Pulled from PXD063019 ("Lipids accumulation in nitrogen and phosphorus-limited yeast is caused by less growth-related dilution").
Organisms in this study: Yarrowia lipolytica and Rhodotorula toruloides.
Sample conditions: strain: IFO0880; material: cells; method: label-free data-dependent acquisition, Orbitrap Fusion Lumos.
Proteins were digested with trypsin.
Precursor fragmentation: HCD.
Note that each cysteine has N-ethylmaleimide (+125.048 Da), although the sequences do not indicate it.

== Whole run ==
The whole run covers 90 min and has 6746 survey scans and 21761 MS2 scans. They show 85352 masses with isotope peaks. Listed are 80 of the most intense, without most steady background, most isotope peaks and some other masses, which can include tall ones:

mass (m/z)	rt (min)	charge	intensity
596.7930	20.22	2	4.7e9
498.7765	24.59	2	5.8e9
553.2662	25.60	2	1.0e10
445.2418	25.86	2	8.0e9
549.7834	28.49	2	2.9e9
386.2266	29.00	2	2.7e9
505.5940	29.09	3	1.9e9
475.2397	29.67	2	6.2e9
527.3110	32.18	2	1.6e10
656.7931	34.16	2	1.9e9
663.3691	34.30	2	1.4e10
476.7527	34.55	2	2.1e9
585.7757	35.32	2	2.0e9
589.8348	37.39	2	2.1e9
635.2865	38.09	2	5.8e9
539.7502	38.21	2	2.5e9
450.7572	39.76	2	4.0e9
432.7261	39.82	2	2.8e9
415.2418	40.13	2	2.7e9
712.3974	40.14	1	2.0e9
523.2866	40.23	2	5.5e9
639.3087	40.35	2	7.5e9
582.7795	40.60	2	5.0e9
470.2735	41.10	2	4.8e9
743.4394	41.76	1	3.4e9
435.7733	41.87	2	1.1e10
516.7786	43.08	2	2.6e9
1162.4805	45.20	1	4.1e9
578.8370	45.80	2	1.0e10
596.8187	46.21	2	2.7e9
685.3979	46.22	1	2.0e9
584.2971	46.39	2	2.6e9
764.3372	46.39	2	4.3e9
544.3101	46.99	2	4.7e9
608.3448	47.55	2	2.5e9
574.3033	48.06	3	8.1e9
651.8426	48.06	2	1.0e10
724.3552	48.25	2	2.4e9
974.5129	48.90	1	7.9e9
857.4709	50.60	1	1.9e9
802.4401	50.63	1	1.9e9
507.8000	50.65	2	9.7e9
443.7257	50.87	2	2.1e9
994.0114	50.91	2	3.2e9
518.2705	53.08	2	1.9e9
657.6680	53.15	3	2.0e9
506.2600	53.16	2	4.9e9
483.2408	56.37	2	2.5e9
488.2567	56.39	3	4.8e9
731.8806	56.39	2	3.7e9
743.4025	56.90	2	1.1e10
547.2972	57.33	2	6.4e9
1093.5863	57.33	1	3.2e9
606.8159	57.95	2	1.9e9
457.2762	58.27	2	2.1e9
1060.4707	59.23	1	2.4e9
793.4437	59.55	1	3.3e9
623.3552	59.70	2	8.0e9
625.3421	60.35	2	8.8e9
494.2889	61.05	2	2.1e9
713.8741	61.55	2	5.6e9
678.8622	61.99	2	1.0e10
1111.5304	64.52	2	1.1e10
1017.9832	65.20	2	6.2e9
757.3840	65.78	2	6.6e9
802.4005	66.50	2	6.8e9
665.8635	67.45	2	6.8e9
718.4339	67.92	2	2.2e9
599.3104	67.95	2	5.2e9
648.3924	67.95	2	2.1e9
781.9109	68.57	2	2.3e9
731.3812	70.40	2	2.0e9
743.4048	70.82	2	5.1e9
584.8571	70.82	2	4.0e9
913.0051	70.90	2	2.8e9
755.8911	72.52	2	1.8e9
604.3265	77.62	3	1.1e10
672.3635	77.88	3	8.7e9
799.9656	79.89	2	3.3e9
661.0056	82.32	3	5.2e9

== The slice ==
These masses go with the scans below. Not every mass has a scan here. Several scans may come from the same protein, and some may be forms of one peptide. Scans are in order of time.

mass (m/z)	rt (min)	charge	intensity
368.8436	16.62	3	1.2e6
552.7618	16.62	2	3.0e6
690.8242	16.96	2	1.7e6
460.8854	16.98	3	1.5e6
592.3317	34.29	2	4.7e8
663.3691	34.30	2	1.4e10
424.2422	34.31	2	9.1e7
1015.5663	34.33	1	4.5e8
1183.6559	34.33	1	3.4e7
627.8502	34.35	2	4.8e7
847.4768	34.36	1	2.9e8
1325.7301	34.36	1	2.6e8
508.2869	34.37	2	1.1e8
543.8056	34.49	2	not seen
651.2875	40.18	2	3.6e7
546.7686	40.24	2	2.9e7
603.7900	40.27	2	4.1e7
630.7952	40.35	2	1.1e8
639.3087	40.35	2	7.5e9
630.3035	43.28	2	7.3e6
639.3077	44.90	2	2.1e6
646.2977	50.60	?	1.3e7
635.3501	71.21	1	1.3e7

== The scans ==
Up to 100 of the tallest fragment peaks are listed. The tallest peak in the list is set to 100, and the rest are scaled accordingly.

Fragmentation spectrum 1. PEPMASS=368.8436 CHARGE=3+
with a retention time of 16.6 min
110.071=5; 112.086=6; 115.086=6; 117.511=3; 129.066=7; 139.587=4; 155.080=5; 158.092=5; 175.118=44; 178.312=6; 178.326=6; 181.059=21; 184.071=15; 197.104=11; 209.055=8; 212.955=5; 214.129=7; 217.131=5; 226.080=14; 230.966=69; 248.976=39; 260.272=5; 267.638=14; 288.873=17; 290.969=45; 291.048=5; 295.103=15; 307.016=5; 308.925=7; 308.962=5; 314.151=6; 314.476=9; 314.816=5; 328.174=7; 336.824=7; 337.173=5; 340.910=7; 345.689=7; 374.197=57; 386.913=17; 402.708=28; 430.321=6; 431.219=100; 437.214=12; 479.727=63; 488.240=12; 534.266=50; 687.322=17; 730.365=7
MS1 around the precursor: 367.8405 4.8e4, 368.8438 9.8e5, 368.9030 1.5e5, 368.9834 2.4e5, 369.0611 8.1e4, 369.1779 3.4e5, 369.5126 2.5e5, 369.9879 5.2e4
Possible peptides: {"ENGGGRPFDR": "99%"}
Fragment matches: 112.086: imm(R-NH3), 158.092: y1-NH3, 175.118: y1, 214.129: internal GR, 226.080: b2-H2O, 267.638: y4^2+, 328.174: internal GGGR, 337.173: y5-NH3^2+, 345.689: y5^2+, 374.197: y6^2+, 402.708: y7^2+, 431.219: y8^2+, 437.214: y3, 479.727: y9-NH3^2+, 488.240: y9^2+, 534.266: y4, 730.365: y6-NH3

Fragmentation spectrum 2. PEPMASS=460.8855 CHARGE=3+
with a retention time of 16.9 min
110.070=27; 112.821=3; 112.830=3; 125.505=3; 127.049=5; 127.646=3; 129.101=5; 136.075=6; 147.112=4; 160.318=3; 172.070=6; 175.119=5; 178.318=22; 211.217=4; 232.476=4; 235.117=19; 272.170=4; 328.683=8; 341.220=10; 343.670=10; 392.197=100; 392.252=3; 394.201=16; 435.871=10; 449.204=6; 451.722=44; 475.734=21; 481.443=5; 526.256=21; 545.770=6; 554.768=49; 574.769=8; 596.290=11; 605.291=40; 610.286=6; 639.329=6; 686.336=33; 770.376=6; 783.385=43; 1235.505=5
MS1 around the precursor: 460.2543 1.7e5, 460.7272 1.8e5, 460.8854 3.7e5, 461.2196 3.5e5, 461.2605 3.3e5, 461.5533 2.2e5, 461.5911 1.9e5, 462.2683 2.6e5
Possible peptides: {"GNTGTYMGGNRPR": "99%"}
Fragment matches: 136.075: imm(Y), 172.070: b2, 175.119: y1, 272.170: y2, 328.683: y6^2+, 394.201: y7^2+, 475.734: y8^2+, 526.256: y9^2+, 545.770: y10-H2O^2+, 554.768: y10^2+, 596.290: y11-H2O^2+, 605.291: y11^2+, 639.329: y6-NH3, 770.376: y7-NH3

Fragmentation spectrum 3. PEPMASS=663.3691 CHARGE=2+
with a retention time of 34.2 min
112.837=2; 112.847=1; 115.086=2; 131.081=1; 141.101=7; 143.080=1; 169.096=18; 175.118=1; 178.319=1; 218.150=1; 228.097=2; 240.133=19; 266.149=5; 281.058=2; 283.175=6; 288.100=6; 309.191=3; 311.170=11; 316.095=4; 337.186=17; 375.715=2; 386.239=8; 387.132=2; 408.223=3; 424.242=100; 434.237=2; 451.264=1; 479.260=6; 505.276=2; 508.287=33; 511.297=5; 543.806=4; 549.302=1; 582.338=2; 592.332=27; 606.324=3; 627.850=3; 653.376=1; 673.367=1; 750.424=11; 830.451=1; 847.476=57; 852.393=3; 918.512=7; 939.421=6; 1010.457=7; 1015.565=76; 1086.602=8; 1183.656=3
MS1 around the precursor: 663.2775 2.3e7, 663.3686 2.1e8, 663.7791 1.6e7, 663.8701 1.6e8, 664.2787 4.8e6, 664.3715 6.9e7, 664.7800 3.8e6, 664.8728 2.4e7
Possible peptides: {"AAPAPAPPAAPAPAR": "99%"}
Fragment matches: 115.086: a2, 141.101: internal AP-CO, 143.080: b2, 169.096: internal AP, 175.118: y1, 240.133: b3, 266.149: internal PAP, 283.175: a4, 311.170: b4, 337.186: internal APAP, 375.715: y8^2+, 408.223: b5, 424.242: y9^2+, 434.237: internal PAPAP, 451.264: a6, 479.260: b6, 505.276: internal PAPPAA, 508.287: y11^2+, 511.297: y5, 543.806: y12^2+, 582.338: y6, 592.332: y13^2+, 627.850: y14^2+, 653.376: y7, 673.367: b8, 750.424: y8, 830.451: y9-NH3, 847.476: y9, 918.512: y10, 1015.565: y11, 1086.602: y12, 1183.656: y13

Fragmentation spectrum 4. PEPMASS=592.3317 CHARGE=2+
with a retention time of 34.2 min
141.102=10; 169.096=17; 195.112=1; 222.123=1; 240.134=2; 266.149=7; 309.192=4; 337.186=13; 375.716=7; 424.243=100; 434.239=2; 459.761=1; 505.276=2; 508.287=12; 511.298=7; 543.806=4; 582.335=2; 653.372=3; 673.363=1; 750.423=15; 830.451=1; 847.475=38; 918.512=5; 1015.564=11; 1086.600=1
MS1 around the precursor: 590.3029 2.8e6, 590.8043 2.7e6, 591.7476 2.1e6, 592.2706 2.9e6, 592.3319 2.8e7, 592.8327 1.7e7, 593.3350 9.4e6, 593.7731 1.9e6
Against scan 3, this peptide measures about 142.07 Da lighter. The two peak together, so the shorter may have broken off the longer in the ion source. Shared peaks include scan 3's y8^2+, y9, y9^2+, y10, y11, y11^2+, y12 and y12^2+. Moved by the same mass: scan 3's b4 to 169.096 (b2 here), b5 to 266.149 (b3 here), b6 to 337.186 (b4 here).
Possible peptides: {"PAPAPPAAPAPAR": "99%"}
Fragment matches: 141.102: a2, 169.096: b2, 195.112: internal PP, 240.134: internal APA, 266.149: b3, 309.192: a4, 337.186: b4, 375.716: y8^2+, 424.243: y9^2+, 434.239: b5, 459.761: y10^2+, 505.276: internal PAPPAA, 508.287: y11^2+, 511.298: y5, 543.806: y12^2+, 582.335: y6, 653.372: y7, 673.363: b8, 750.423: y8, 830.451: y9-NH3, 847.475: y9, 918.512: y10, 1015.564: y11, 1086.600: y12

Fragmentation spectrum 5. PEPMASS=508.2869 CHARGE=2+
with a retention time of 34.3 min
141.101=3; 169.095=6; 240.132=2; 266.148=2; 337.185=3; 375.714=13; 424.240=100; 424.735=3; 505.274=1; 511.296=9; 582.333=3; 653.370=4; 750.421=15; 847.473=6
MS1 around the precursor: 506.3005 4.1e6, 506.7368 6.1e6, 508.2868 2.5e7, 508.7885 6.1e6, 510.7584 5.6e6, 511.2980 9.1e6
Relative to scan 4, the neutral mass is about 168.09 Da lighter. The peaks in common include scan 4's b3, y5, y6, y7, y8, y8^2+, y9 and y9^2+. Moved by the same mass: scan 4's b8 to 505.274 (b6 here).
Possible peptides: {"PAPPAAPAPAR": "99%"}
Fragment matches: 141.101: a2, 169.095: b2, 240.132: internal PAA, 266.148: b3, 337.185: internal APPA, 375.714: y8^2+, 424.240: y9^2+, 505.274: b6, 511.296: y5, 582.333: y6, 653.370: y7, 750.421: y8, 847.473: y9

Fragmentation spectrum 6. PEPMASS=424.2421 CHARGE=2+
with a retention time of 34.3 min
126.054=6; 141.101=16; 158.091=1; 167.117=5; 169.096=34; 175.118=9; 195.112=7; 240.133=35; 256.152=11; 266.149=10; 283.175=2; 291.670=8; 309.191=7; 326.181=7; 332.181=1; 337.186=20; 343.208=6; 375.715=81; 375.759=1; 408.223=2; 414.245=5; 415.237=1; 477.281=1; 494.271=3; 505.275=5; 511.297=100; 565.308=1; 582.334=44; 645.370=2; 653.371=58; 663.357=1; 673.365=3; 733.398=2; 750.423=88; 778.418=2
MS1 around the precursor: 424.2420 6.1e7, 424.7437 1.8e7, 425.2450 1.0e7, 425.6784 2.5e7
Against scan 5, this peptide measures about 168.09 Da lighter. Shared peaks include scan 5's y5, y6, y7, y8 and y8^2+. Moved by the same mass: that scan's b6 to 337.186 (b4 here).
Possible peptides: {"PPAAPAPAR": "99%"}
Fragment matches: 141.101: internal PA-CO, 158.091: y1-NH3, 167.117: a2, 169.096: internal PA, 175.118: y1, 195.112: b2, 240.133: internal PAA, 256.152: y5^2+, 266.149: b3, 291.670: y6^2+, 309.191: a4, 326.181: y3-NH3, 337.186: b4, 343.208: y3, 375.715: y8^2+, 408.223: internal PAAPA, 414.245: y4, 415.237: precursor-H2O^2+, 477.281: a6, 494.271: y5-NH3, 505.275: b6, 511.297: y5, 565.308: y6-NH3, 582.334: y6, 645.370: a8, 653.371: y7, 673.365: b8, 733.398: y8-NH3, 750.423: y8

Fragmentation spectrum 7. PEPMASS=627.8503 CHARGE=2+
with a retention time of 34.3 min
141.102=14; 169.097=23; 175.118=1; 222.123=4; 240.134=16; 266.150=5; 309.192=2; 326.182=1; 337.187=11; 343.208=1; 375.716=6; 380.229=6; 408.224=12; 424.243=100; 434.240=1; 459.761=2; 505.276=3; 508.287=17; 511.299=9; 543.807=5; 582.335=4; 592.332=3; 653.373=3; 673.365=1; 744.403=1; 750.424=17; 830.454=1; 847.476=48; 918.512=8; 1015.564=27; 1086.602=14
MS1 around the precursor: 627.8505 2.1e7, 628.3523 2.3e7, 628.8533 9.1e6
Relative to scan 4, the neutral mass is about 71.04 Da heavier. The peaks in common include that scan's y9, y9^2+, y10, y10^2+, y11, y11^2+, y12 and y12^2+. Shifted by that mass: scan 4's b2 to 240.134 (b3 here), b3 to 337.187 (b4 here), b4 to 408.224 (b5 here), b5 to 505.276 (b6 here), b8 to 744.403 (b9 here).
Possible peptides: {"APAPAPPAAPAPAR": "99%"}
Fragment matches: 141.102: a2, 169.097: b2, 175.118: y1, 222.123: b3-H2O, 240.134: b3, 266.150: internal PAP, 309.192: a4, 326.182: y3-NH3, 337.187: b4, 343.208: y3, 375.716: y8^2+, 380.229: a5, 408.224: b5, 424.243: y9^2+, 434.240: internal PAPAP, 459.761: y10^2+, 505.276: b6, 508.287: y11^2+, 511.299: y5, 543.807: y12^2+, 582.335: y6, 592.332: y13^2+, 653.373: y7, 673.365: b8, 744.403: b9, 750.424: y8, 830.454: y9-NH3, 847.476: y9, 918.512: y10, 1015.564: y11, 1086.602: y12

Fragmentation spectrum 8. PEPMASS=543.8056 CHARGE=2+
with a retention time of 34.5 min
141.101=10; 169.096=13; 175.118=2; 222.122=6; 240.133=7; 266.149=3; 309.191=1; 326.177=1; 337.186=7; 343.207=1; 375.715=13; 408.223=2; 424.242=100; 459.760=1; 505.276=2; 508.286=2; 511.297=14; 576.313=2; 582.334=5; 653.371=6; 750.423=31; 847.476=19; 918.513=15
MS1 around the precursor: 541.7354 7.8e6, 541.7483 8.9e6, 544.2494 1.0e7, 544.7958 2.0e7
Compared with scan 5, the neutral mass is about 71.04 Da heavier. Recurring here: that scan's y5, y6, y7, y8, y8^2+, y9 and y9^2+. Moved by the same mass: that scan's b2 to 240.133 (b3 here), b3 to 337.186 (b4 here), b6 to 576.313 (b7 here).
Possible peptides: {"APAPPAAPAPAR": "99%"}
Fragment matches: 141.101: a2, 169.096: b2, 175.118: y1, 222.122: b3-H2O, 240.133: b3, 266.149: internal PAP, 309.191: a4, 326.177: y3-NH3, 337.186: b4, 343.207: y3, 375.715: y8^2+, 408.223: internal PAAPA, 424.242: y9^2+, 459.760: y10^2+, 505.276: b6, 508.286: y11^2+, 511.297: y5, 576.313: b7, 582.334: y6, 653.371: y7, 750.423: y8, 847.476: y9, 918.513: y10

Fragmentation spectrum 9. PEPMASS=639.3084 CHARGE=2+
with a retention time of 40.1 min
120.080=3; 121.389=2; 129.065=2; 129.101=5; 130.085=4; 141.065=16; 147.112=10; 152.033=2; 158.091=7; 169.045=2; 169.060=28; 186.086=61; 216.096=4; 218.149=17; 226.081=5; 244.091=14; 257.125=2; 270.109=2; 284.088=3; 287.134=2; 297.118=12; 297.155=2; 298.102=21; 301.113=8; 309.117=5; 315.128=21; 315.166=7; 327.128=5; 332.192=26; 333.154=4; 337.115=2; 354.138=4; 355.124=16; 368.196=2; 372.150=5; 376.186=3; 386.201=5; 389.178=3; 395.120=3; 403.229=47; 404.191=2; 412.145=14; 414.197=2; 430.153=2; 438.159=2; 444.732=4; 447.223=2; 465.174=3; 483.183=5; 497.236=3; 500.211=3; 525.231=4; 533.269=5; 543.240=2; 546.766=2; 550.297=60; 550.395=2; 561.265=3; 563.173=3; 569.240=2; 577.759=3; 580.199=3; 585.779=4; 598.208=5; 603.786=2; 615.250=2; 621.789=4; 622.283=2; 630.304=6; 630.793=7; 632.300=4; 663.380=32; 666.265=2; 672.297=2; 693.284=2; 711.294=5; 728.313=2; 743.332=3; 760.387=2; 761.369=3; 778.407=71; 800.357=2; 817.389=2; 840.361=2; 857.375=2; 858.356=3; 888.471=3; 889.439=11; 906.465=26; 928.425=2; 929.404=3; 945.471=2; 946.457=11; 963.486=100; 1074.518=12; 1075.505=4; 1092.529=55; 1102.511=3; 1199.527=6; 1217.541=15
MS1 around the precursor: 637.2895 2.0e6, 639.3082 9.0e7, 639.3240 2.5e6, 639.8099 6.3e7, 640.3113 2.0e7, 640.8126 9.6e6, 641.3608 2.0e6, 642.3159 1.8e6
Possible peptides: {"ANEGQDLFANAK": "99%"}
Fragment matches: 120.080: imm(F), 129.101: y1-H2O, 130.085: y1-NH3, 147.112: y1, 158.091: a2, 169.060: b2-NH3, 186.086: b2, 216.096: internal NE-CO, 218.149: y2, 226.081: internal NE-H2O, 244.091: internal NE, 257.125: internal ANA, 287.134: a3, 297.118: b3-H2O, 298.102: b3-NH3, 301.113: internal NEG, 315.128: b3, 315.166: y3-NH3, 332.192: y3, 333.154: internal FAN, 354.138: b4-H2O, 355.124: b4-NH3, 372.150: b4, 376.186: internal DLF, 386.201: y4-NH3, 403.229: y4, 404.191: internal FANA, 414.197: internal GQDL, 430.153: internal EGQD, 444.732: y8-H2O^2+, 447.223: internal DLFA, 483.183: b5-NH3, 500.211: b5, 533.269: y5-NH3, 546.766: y10^2+, 550.297: y5, 598.208: b6-NH3, 603.786: y11^2+, 630.304: precursor-H2O^2+, 630.793: precursor-NH3^2+, 663.380: y6, 711.294: b7-NH3, 728.313: b7, 778.407: y7, 857.375: b8-H2O, 858.356: b8-NH3, 889.439: y8-NH3, 906.465: y8, 929.404: b9-NH3, 945.471: y9-H2O, 946.457: y9-NH3, 963.486: y9, 1074.518: y10-H2O, 1075.505: y10-NH3, 1092.529: y10

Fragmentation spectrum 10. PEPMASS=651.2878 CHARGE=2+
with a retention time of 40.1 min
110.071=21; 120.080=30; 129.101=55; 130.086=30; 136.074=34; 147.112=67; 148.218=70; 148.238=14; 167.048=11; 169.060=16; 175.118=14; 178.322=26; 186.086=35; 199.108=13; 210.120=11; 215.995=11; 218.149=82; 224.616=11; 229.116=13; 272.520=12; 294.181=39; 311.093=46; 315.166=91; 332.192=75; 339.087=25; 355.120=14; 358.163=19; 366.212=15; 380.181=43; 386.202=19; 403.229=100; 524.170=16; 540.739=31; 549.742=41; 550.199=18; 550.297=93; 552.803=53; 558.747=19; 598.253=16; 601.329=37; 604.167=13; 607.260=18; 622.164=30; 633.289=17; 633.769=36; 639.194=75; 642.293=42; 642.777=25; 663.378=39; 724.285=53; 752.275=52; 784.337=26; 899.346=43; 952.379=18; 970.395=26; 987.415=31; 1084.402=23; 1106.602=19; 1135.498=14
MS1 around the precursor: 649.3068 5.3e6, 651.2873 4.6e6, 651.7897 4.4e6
Relative to scan 9, this peptide measures about 23.96 Da heavier. Shared peaks include that scan's b2, y1, y2, y3, y4, y5 and y6. Moved by the same mass, divided by the ion's charge: scan 9's b3 to 339.087, b5 to 524.170, b7 to 752.275, y10^2+ to 558.747.
Possible peptides: {"ANEGQDLFANAK and an aluminium ion in place of three protons (+23.958 Da), position not fixed by the fragments": "90%"}
Fragment matches: 120.080: imm(F), 129.101: y1-H2O, 130.086: y1-NH3, 147.112: y1, 169.060: b2-NH3, 186.086: b2, 218.149: y2, 229.116: internal DL, 311.093: a3, 315.166: y3-NH3, 332.192: y3, 339.087: b3, 386.202: y4-NH3, 403.229: y4, 524.170: b5, 549.742: y10-H2O^2+, 550.297: y5, 558.747: y10^2+, 607.260: y11-NH3^2+, 622.164: b6-NH3, 639.194: b6, 642.777: precursor-NH3^2+, 663.378: y6, 724.285: a7, 752.275: b7, 899.346: b8, 952.379: b9-H2O, 970.395: b9

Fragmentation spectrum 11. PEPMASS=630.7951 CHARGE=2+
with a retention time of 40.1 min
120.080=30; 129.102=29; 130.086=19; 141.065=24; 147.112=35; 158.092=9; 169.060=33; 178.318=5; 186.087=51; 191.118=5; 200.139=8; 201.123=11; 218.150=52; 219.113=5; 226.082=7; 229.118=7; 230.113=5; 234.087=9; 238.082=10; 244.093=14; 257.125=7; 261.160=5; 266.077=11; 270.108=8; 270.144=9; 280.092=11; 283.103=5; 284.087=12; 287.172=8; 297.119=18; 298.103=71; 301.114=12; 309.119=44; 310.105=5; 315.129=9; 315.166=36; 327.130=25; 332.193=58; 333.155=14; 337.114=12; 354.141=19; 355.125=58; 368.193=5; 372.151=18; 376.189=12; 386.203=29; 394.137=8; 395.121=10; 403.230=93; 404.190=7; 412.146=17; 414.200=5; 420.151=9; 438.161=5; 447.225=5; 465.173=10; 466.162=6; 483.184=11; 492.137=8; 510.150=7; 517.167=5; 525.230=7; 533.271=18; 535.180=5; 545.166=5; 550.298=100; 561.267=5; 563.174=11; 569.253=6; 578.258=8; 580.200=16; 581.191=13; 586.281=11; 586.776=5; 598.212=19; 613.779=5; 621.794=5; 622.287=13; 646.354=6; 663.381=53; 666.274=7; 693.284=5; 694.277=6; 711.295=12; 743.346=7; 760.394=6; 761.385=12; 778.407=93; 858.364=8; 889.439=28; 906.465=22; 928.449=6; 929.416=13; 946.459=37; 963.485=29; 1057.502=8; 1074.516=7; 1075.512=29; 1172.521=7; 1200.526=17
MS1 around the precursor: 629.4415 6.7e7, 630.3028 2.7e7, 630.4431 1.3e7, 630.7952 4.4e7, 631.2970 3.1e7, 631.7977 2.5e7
Possible peptides: {"ANEGE(-h2o)DLFANAK": "85%"}
Fragment matches: 120.080: imm(F), 129.102: y1-H2O, 130.086: y1-NH3, 147.112: y1, 158.092: a2, 169.060: b2-NH3, 186.087: b2, 191.118: internal FA-CO, 200.139: y2-H2O, 201.123: y2-NH3, 218.150: y2, 219.113: internal FA, 226.082: internal NE-H2O, 229.118: internal DL, 244.093: internal NE, 257.125: internal ANA, 261.160: internal LF, 266.077: internal GE(-h2o)D-H2O, 283.103: internal NEG-H2O, 284.087: internal GE(-h2o)D, 297.119: b3-H2O, 298.103: b3-NH3, 301.114: internal NEG, 315.129: b3, 315.166: y3-NH3, 332.193: y3, 333.155: internal FAN, 354.141: b4-H2O, 355.125: b4-NH3, 372.151: b4, 376.189: internal DLF, 386.203: y4-NH3, 403.230: y4, 404.190: internal FANA, 412.146: internal NEGE(-h2o), 447.225: internal DLFA, 465.173: b5-H2O, 466.162: b5-NH3, 483.184: b5, 533.271: y5-NH3, 550.298: y5, 580.200: b6-H2O, 598.212: b6, 621.794: precursor-H2O^2+, 622.287: precursor-NH3^2+, 646.354: y6-NH3, 663.381: y6, 693.284: b7-H2O, 711.295: b7, 760.394: y7-H2O, 761.385: y7-NH3, 778.407: y7, 858.364: b8, 889.439: y8, 928.449: y9-H2O, 946.459: y9, 1057.502: y10-H2O, 1075.512: y10, 1172.521: y11-NH3

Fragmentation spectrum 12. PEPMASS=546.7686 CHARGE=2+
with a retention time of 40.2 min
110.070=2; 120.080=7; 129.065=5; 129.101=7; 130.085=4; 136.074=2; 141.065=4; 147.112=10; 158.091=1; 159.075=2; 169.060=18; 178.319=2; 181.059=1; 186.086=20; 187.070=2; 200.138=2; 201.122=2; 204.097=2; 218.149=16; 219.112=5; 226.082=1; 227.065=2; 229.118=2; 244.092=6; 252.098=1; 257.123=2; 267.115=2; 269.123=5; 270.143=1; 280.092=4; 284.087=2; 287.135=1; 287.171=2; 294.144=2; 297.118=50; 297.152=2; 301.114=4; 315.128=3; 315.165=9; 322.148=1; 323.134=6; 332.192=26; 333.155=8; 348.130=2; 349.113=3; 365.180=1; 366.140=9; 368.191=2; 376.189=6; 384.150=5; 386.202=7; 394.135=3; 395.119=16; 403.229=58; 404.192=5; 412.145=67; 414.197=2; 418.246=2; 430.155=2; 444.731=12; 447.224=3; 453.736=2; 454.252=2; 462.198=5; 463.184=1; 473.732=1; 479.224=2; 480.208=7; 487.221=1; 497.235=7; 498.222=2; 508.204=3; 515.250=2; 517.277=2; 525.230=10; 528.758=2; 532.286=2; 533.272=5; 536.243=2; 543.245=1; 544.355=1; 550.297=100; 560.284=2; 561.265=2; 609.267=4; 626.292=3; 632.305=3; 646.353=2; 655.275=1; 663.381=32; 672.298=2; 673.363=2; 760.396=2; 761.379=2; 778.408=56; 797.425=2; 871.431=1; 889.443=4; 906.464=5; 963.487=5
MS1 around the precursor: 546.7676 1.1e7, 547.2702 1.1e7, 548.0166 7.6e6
Relative to scan 9, the neutral mass is about 185.08 Da lighter. Shared peaks include that scan's y2, y3, y4, y5, y6, y7, y8 and y9. Moved by the same mass: that scan's b4 to 187.070 (b2 here), b5 to 315.128 (b3 here), b7 to 543.245 (b5 here).
Possible peptides: {"EGQDLFANAK": "99%"}
Fragment matches: 120.080: imm(F), 129.101: y1-H2O, 130.085: y1-NH3, 147.112: y1, 158.091: internal GQ-CO, 159.075: a2, 169.060: b2-H2O, 186.086: internal GQ, 187.070: b2, 200.138: y2-H2O, 201.122: y2-NH3, 218.149: y2, 219.112: internal FA, 229.118: internal DL, 244.092: internal QD, 257.123: internal ANA, 287.135: a3, 297.118: b3-H2O, 301.114: internal GQD, 315.128: b3, 315.165: y3-NH3, 332.192: y3, 333.155: internal FAN, 386.202: y4-NH3, 403.229: y4, 404.192: internal FANA, 412.145: b4-H2O, 414.197: internal GQDL, 430.155: b4, 444.731: y8-H2O^2+, 447.224: internal DLFA, 453.736: y8^2+, 473.732: y9-NH3^2+, 525.230: b5-H2O, 533.272: y5-NH3, 543.245: b5, 550.297: y5, 646.353: y6-NH3, 663.381: y6, 672.298: b6-H2O, 760.396: y7-H2O, 761.379: y7-NH3, 778.408: y7, 889.443: y8-NH3, 906.464: y8, 963.487: y9

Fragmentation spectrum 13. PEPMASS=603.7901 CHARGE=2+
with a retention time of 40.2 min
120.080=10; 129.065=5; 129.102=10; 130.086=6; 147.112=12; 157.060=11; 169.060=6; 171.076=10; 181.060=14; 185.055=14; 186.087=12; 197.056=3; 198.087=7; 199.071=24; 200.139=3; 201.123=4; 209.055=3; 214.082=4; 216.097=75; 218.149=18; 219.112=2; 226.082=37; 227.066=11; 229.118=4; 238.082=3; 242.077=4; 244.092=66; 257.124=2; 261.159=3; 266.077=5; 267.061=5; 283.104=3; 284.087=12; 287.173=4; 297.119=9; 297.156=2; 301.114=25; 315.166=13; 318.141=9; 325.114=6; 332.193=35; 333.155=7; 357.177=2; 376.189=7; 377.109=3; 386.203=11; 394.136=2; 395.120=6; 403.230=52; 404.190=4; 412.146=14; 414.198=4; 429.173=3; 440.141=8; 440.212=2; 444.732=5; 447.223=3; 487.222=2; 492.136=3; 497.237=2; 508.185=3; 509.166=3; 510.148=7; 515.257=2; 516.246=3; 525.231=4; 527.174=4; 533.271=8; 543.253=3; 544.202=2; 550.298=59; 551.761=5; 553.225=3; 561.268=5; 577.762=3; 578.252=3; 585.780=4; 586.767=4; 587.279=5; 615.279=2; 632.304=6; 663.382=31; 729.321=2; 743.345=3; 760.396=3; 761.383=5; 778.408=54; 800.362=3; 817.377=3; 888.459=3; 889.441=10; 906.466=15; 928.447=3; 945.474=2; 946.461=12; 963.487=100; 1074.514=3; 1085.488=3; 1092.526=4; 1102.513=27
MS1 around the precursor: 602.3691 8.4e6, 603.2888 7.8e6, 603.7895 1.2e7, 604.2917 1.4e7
Relative to scan 9, the neutral mass is about 71.04 Da lighter. The peaks in common include scan 9's y3, y4, y5, y6, y7, y8, y9 and y10. Shifted by that mass: scan 9's b3 to 244.092 (b2 here), b4 to 301.114 (b3 here), b5 to 429.173 (b4 here).
Possible peptides: {"NEGQDLFANAK": "99%"}
Fragment matches: 120.080: imm(F), 129.102: y1-H2O, 130.086: y1-NH3, 147.112: y1, 186.087: internal GQ, 200.139: y2-H2O, 201.123: y2-NH3, 216.097: a2, 218.149: y2, 219.112: internal FA, 226.082: b2-H2O, 227.066: b2-NH3, 229.118: internal DL, 244.092: b2, 257.124: internal ANA, 261.159: internal LF, 283.104: b3-H2O, 284.087: b3-NH3, 301.114: b3, 315.166: y3-NH3, 332.193: y3, 333.155: internal FAN, 357.177: internal QDL, 376.189: internal DLF, 386.203: y4-NH3, 403.230: y4, 404.190: internal FANA, 412.146: b4-NH3, 414.198: internal GQDL, 429.173: b4, 444.732: y8-H2O^2+, 447.223: internal DLFA, 527.174: b5-NH3, 533.271: y5-NH3, 544.202: b5, 550.298: y5, 663.382: y6, 760.396: y7-H2O, 761.383: y7-NH3, 778.408: y7, 888.459: y8-H2O, 889.441: y8-NH3, 906.466: y8, 945.474: y9-H2O, 946.461: y9-NH3, 963.487: y9, 1074.514: y10-H2O, 1092.526: y10

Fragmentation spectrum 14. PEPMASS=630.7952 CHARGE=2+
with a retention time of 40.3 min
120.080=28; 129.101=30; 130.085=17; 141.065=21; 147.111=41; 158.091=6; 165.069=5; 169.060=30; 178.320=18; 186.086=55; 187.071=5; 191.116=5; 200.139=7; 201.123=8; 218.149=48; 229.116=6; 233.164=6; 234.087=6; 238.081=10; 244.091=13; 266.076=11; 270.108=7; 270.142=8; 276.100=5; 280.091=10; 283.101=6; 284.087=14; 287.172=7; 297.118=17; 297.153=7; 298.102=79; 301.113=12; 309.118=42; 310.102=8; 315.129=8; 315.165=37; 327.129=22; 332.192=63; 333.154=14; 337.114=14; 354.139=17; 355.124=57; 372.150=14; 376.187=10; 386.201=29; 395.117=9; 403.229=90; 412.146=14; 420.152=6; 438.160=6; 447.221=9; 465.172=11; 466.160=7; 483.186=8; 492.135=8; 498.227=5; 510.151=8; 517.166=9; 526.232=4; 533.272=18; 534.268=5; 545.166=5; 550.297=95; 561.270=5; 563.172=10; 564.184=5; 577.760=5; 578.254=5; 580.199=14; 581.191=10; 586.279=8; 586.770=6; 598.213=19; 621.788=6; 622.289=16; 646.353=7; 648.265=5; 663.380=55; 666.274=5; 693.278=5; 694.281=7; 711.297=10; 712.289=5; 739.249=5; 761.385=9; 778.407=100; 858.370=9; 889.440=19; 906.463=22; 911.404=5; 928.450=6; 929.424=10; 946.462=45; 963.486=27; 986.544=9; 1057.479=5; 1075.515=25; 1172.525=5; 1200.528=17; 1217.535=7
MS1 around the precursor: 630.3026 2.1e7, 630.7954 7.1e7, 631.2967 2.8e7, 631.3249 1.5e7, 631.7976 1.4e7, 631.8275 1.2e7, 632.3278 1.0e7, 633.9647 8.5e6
Compared with scan 9, this peptide measures about 17.03 Da lighter. The peaks in common include scan 9's b4, y1, y2, y3, y4, y5, y6 and y7. Moved by the same mass: that scan's b5 to 483.186, b7 to 711.297, y8 to 889.440, y9 to 946.462, y10 to 1075.515.
Possible peptides: {"ANEGQ(-nh3)DLFANAK": "70%"}
Fragment matches: 120.080: imm(F), 129.101: y1-H2O, 130.085: y1-NH3, 147.111: y1, 158.091: a2, 169.060: b2-NH3, 186.086: b2, 187.071: internal EG, 200.139: y2-H2O, 201.123: y2-NH3, 218.149: y2, 229.116: internal DL, 244.091: internal NE, 283.101: internal NEG-H2O, 284.087: internal GQ(-nh3)D, 297.118: b3-H2O, 298.102: b3-NH3, 301.113: internal NEG, 315.129: b3, 315.165: y3-NH3, 332.192: y3, 333.154: internal FAN, 354.139: b4-H2O, 355.124: b4-NH3, 372.150: b4, 376.187: internal DLF, 386.201: y4-NH3, 403.229: y4, 412.146: internal NEGQ(-nh3), 447.221: internal DLFA, 465.172: b5-H2O, 466.160: b5-NH3, 483.186: b5, 533.272: y5-NH3, 550.297: y5, 580.199: b6-H2O, 581.191: b6-NH3, 586.279: y11-H2O^2+, 586.770: y11-NH3^2+, 598.213: b6, 621.788: precursor-H2O^2+, 622.289: precursor-NH3^2+, 646.353: y6-NH3, 663.380: y6, 693.278: b7-H2O, 711.297: b7, 761.385: y7-NH3, 778.407: y7, 858.370: b8, 889.440: y8, 928.450: y9-H2O, 929.424: y9-NH3, 946.462: y9, 1057.479: y10-H2O, 1075.515: y10, 1172.525: y11-NH3

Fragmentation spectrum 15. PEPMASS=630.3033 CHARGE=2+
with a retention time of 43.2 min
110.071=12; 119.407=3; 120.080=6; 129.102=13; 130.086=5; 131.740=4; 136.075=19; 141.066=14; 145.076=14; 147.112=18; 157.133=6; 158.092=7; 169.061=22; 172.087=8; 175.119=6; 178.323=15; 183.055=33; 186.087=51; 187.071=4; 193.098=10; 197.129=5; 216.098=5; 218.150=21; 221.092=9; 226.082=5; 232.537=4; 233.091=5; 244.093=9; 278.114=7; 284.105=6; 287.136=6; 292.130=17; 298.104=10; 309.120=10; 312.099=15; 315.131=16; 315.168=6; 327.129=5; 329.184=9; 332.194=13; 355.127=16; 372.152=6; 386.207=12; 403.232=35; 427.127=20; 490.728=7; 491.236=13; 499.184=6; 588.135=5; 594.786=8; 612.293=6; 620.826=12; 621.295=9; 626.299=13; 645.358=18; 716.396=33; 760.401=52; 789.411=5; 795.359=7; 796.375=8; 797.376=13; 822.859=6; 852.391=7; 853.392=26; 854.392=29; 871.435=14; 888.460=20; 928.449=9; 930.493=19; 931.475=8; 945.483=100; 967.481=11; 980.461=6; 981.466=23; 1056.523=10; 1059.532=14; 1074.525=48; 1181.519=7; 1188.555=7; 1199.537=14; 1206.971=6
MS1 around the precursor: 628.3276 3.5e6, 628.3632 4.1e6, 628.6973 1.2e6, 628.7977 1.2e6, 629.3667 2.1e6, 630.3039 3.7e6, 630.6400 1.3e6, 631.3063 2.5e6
Compared with scan 9, this peptide measures about 18.01 Da lighter. The peaks in common include scan 9's b2, b3, b4, y1, y2, y3 and y4. Shifted by that mass, divided by the ion's charge: that scan's y7 to 760.401, y8 to 888.460, y9 to 945.483, y10 to 1074.525, y11^2+ to 594.786.
Possible peptides: {"ANEGQD(-h2o)LFANAK": "85%"}
Fragment matches: 120.080: imm(F), 129.102: y1-H2O, 130.086: y1-NH3, 147.112: y1, 158.092: a2, 169.061: b2-NH3, 186.087: b2, 187.071: internal EG, 216.098: internal NE-CO, 218.150: y2, 226.082: internal QD(-h2o), 244.093: internal NE, 287.136: a3, 298.104: b3-NH3, 315.131: b3, 315.168: y3-NH3, 332.194: y3, 355.127: b4-NH3, 372.152: b4, 386.207: y4-NH3, 403.232: y4, 594.786: y11^2+, 621.295: precursor-H2O^2+, 760.401: y7, 871.435: y8-NH3, 888.460: y8, 928.449: y9-NH3, 945.483: y9, 1056.523: y10-H2O, 1074.525: y10

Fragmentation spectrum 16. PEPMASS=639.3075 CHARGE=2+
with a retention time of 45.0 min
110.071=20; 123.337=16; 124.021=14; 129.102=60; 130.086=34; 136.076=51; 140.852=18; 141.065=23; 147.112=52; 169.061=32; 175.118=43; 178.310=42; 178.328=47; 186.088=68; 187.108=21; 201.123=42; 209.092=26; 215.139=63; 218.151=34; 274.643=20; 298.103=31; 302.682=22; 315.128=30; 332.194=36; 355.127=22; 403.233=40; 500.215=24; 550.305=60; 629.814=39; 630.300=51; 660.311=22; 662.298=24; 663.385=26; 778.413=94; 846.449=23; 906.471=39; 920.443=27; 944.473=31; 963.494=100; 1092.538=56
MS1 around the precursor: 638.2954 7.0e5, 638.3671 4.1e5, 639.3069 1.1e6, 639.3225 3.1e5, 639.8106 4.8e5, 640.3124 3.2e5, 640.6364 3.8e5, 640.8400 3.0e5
The same precursor as scan 9, but 5 min later. Recurring here: scan 9's y3, y4, y5, y6, y7, y8, y9 and y10.
Possible peptides: {"ANEGQDLFANAK": "99%"}
Fragment matches: 129.102: y1-H2O, 130.086: y1-NH3, 147.112: y1, 169.061: b2-NH3, 186.088: b2, 201.123: y2-NH3, 218.151: y2, 298.103: b3-NH3, 315.128: b3, 332.194: y3, 355.127: b4-NH3, 403.233: y4, 500.215: b5, 550.305: y5, 663.385: y6, 778.413: y7, 906.471: y8, 963.494: y9, 1092.538: y10

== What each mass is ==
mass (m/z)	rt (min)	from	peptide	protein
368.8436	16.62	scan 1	ENGGGRPFDR	BY PROTMAP: gi|472583004|gb|EMS20666.1| Hyaluronan/mRNA-binding protein [Rhodosporidium toruloides NP11] gi|647396661|emb|CDR39100.1| RHTO0S04e01288g1_1 [Rhodosporidium toruloides] (A0A0K3CKW4)
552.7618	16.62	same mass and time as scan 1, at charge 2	ENGGGRPFDR	BY PROTMAP: gi|472583004|gb|EMS20666.1| Hyaluronan/mRNA-binding protein [Rhodosporidium toruloides NP11] gi|647396661|emb|CDR39100.1| RHTO0S04e01288g1_1 [Rhodosporidium toruloides] (A0A0K3CKW4)
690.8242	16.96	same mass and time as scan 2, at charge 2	GNTGTYMGGNRPR	BY PROTMAP: gi|472583004|gb|EMS20666.1| Hyaluronan/mRNA-binding protein [Rhodosporidium toruloides NP11] gi|647396661|emb|CDR39100.1| RHTO0S04e01288g1_1 [Rhodosporidium toruloides] (A0A0K3CKW4)
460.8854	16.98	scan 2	GNTGTYMGGNRPR	BY PROTMAP: gi|472583004|gb|EMS20666.1| Hyaluronan/mRNA-binding protein [Rhodosporidium toruloides NP11] gi|647396661|emb|CDR39100.1| RHTO0S04e01288g1_1 [Rhodosporidium toruloides] (A0A0K3CKW4)
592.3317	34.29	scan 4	PAPAPPAAPAPAR	BY PROTMAP: gi|472583004|gb|EMS20666.1| Hyaluronan/mRNA-binding protein [Rhodosporidium toruloides NP11] gi|647396661|emb|CDR39100.1| RHTO0S04e01288g1_1 [Rhodosporidium toruloides] (A0A0K3CKW4)
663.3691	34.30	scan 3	AAPAPAPPAAPAPAR	BY PROTMAP: gi|472583004|gb|EMS20666.1| Hyaluronan/mRNA-binding protein [Rhodosporidium toruloides NP11] gi|647396661|emb|CDR39100.1| RHTO0S04e01288g1_1 [Rhodosporidium toruloides] (A0A0K3CKW4)
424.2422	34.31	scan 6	PPAAPAPAR	BY PROTMAP: gi|472583004|gb|EMS20666.1| Hyaluronan/mRNA-binding protein [Rhodosporidium toruloides NP11] gi|647396661|emb|CDR39100.1| RHTO0S04e01288g1_1 [Rhodosporidium toruloides] (A0A0K3CKW4)
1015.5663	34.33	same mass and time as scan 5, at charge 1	PAPPAAPAPAR	BY PROTMAP: gi|472583004|gb|EMS20666.1| Hyaluronan/mRNA-binding protein [Rhodosporidium toruloides NP11] gi|647396661|emb|CDR39100.1| RHTO0S04e01288g1_1 [Rhodosporidium toruloides] (A0A0K3CKW4)
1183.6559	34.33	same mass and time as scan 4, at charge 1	PAPAPPAAPAPAR	BY PROTMAP: gi|472583004|gb|EMS20666.1| Hyaluronan/mRNA-binding protein [Rhodosporidium toruloides NP11] gi|647396661|emb|CDR39100.1| RHTO0S04e01288g1_1 [Rhodosporidium toruloides] (A0A0K3CKW4)
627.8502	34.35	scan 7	APAPAPPAAPAPAR	BY PROTMAP: gi|472583004|gb|EMS20666.1| Hyaluronan/mRNA-binding protein [Rhodosporidium toruloides NP11] gi|647396661|emb|CDR39100.1| RHTO0S04e01288g1_1 [Rhodosporidium toruloides] (A0A0K3CKW4)
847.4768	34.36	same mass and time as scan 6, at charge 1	PPAAPAPAR	BY PROTMAP: gi|472583004|gb|EMS20666.1| Hyaluronan/mRNA-binding protein [Rhodosporidium toruloides NP11] gi|647396661|emb|CDR39100.1| RHTO0S04e01288g1_1 [Rhodosporidium toruloides] (A0A0K3CKW4)
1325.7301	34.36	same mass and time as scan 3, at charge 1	AAPAPAPPAAPAPAR	BY PROTMAP: gi|472583004|gb|EMS20666.1| Hyaluronan/mRNA-binding protein [Rhodosporidium toruloides NP11] gi|647396661|emb|CDR39100.1| RHTO0S04e01288g1_1 [Rhodosporidium toruloides] (A0A0K3CKW4)
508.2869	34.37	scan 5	PAPPAAPAPAR	BY PROTMAP: gi|472583004|gb|EMS20666.1| Hyaluronan/mRNA-binding protein [Rhodosporidium toruloides NP11] gi|647396661|emb|CDR39100.1| RHTO0S04e01288g1_1 [Rhodosporidium toruloides] (A0A0K3CKW4)
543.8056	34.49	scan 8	APAPPAAPAPAR	BY PROTMAP: gi|472583004|gb|EMS20666.1| Hyaluronan/mRNA-binding protein [Rhodosporidium toruloides NP11] gi|647396661|emb|CDR39100.1| RHTO0S04e01288g1_1 [Rhodosporidium toruloides] (A0A0K3CKW4)
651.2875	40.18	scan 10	ANEGQDLFANAK and an aluminium ion in place of three protons (+23.958 Da), position not fixed by the fragments	BY PROTMAP: gi|472583004|gb|EMS20666.1| Hyaluronan/mRNA-binding protein [Rhodosporidium toruloides NP11] gi|647396661|emb|CDR39100.1| RHTO0S04e01288g1_1 [Rhodosporidium toruloides] (A0A0K3CKW4)
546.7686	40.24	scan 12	EGQDLFANAK	BY PROTMAP: gi|472583004|gb|EMS20666.1| Hyaluronan/mRNA-binding protein [Rhodosporidium toruloides NP11] gi|647396661|emb|CDR39100.1| RHTO0S04e01288g1_1 [Rhodosporidium toruloides] (A0A0K3CKW4)
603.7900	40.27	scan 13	NEGQDLFANAK	BY PROTMAP: gi|472583004|gb|EMS20666.1| Hyaluronan/mRNA-binding protein [Rhodosporidium toruloides NP11] gi|647396661|emb|CDR39100.1| RHTO0S04e01288g1_1 [Rhodosporidium toruloides] (A0A0K3CKW4)
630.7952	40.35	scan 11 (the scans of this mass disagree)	ANEGE(-h2o)DLFANAK	BY PROTMAP: gi|472583004|gb|EMS20666.1| Hyaluronan/mRNA-binding protein [Rhodosporidium toruloides NP11] gi|647396661|emb|CDR39100.1| RHTO0S04e01288g1_1 [Rhodosporidium toruloides] (A0A0K3CKW4) (or a close relative)
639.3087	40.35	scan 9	ANEGQDLFANAK	BY PROTMAP: gi|472583004|gb|EMS20666.1| Hyaluronan/mRNA-binding protein [Rhodosporidium toruloides NP11] gi|647396661|emb|CDR39100.1| RHTO0S04e01288g1_1 [Rhodosporidium toruloides] (A0A0K3CKW4)
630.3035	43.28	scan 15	ANEGQD(-h2o)LFANAK	BY PROTMAP: gi|472583004|gb|EMS20666.1| Hyaluronan/mRNA-binding protein [Rhodosporidium toruloides NP11] gi|647396661|emb|CDR39100.1| RHTO0S04e01288g1_1 [Rhodosporidium toruloides] (A0A0K3CKW4)
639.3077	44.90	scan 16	ANEGQDLFANAK	BY PROTMAP: gi|472583004|gb|EMS20666.1| Hyaluronan/mRNA-binding protein [Rhodosporidium toruloides NP11] gi|647396661|emb|CDR39100.1| RHTO0S04e01288g1_1 [Rhodosporidium toruloides] (A0A0K3CKW4)
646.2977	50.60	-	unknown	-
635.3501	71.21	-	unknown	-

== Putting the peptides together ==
- Scans 1, 2, 3, 4, 5, 6, 7, 8, 9, 10, 11, 12, 13, 15 and 16: 12 peptides of BY PROTMAP: gi|472583004|gb|EMS20666.1| Hyaluronan/mRNA-binding protein [Rhodosporidium toruloides NP11] gi|647396661|emb|CDR39100.1| RHTO0S04e01288g1_1 [Rhodosporidium toruloides] (FGENESH: predicted gene_9.307, A0A0K3CKW4). These scans cover residues 26-40, 103-115, 117-126 and 213-224 of its 326 residues. 1 of the peptides could also come from a close relative. Scan 14 may belong here too.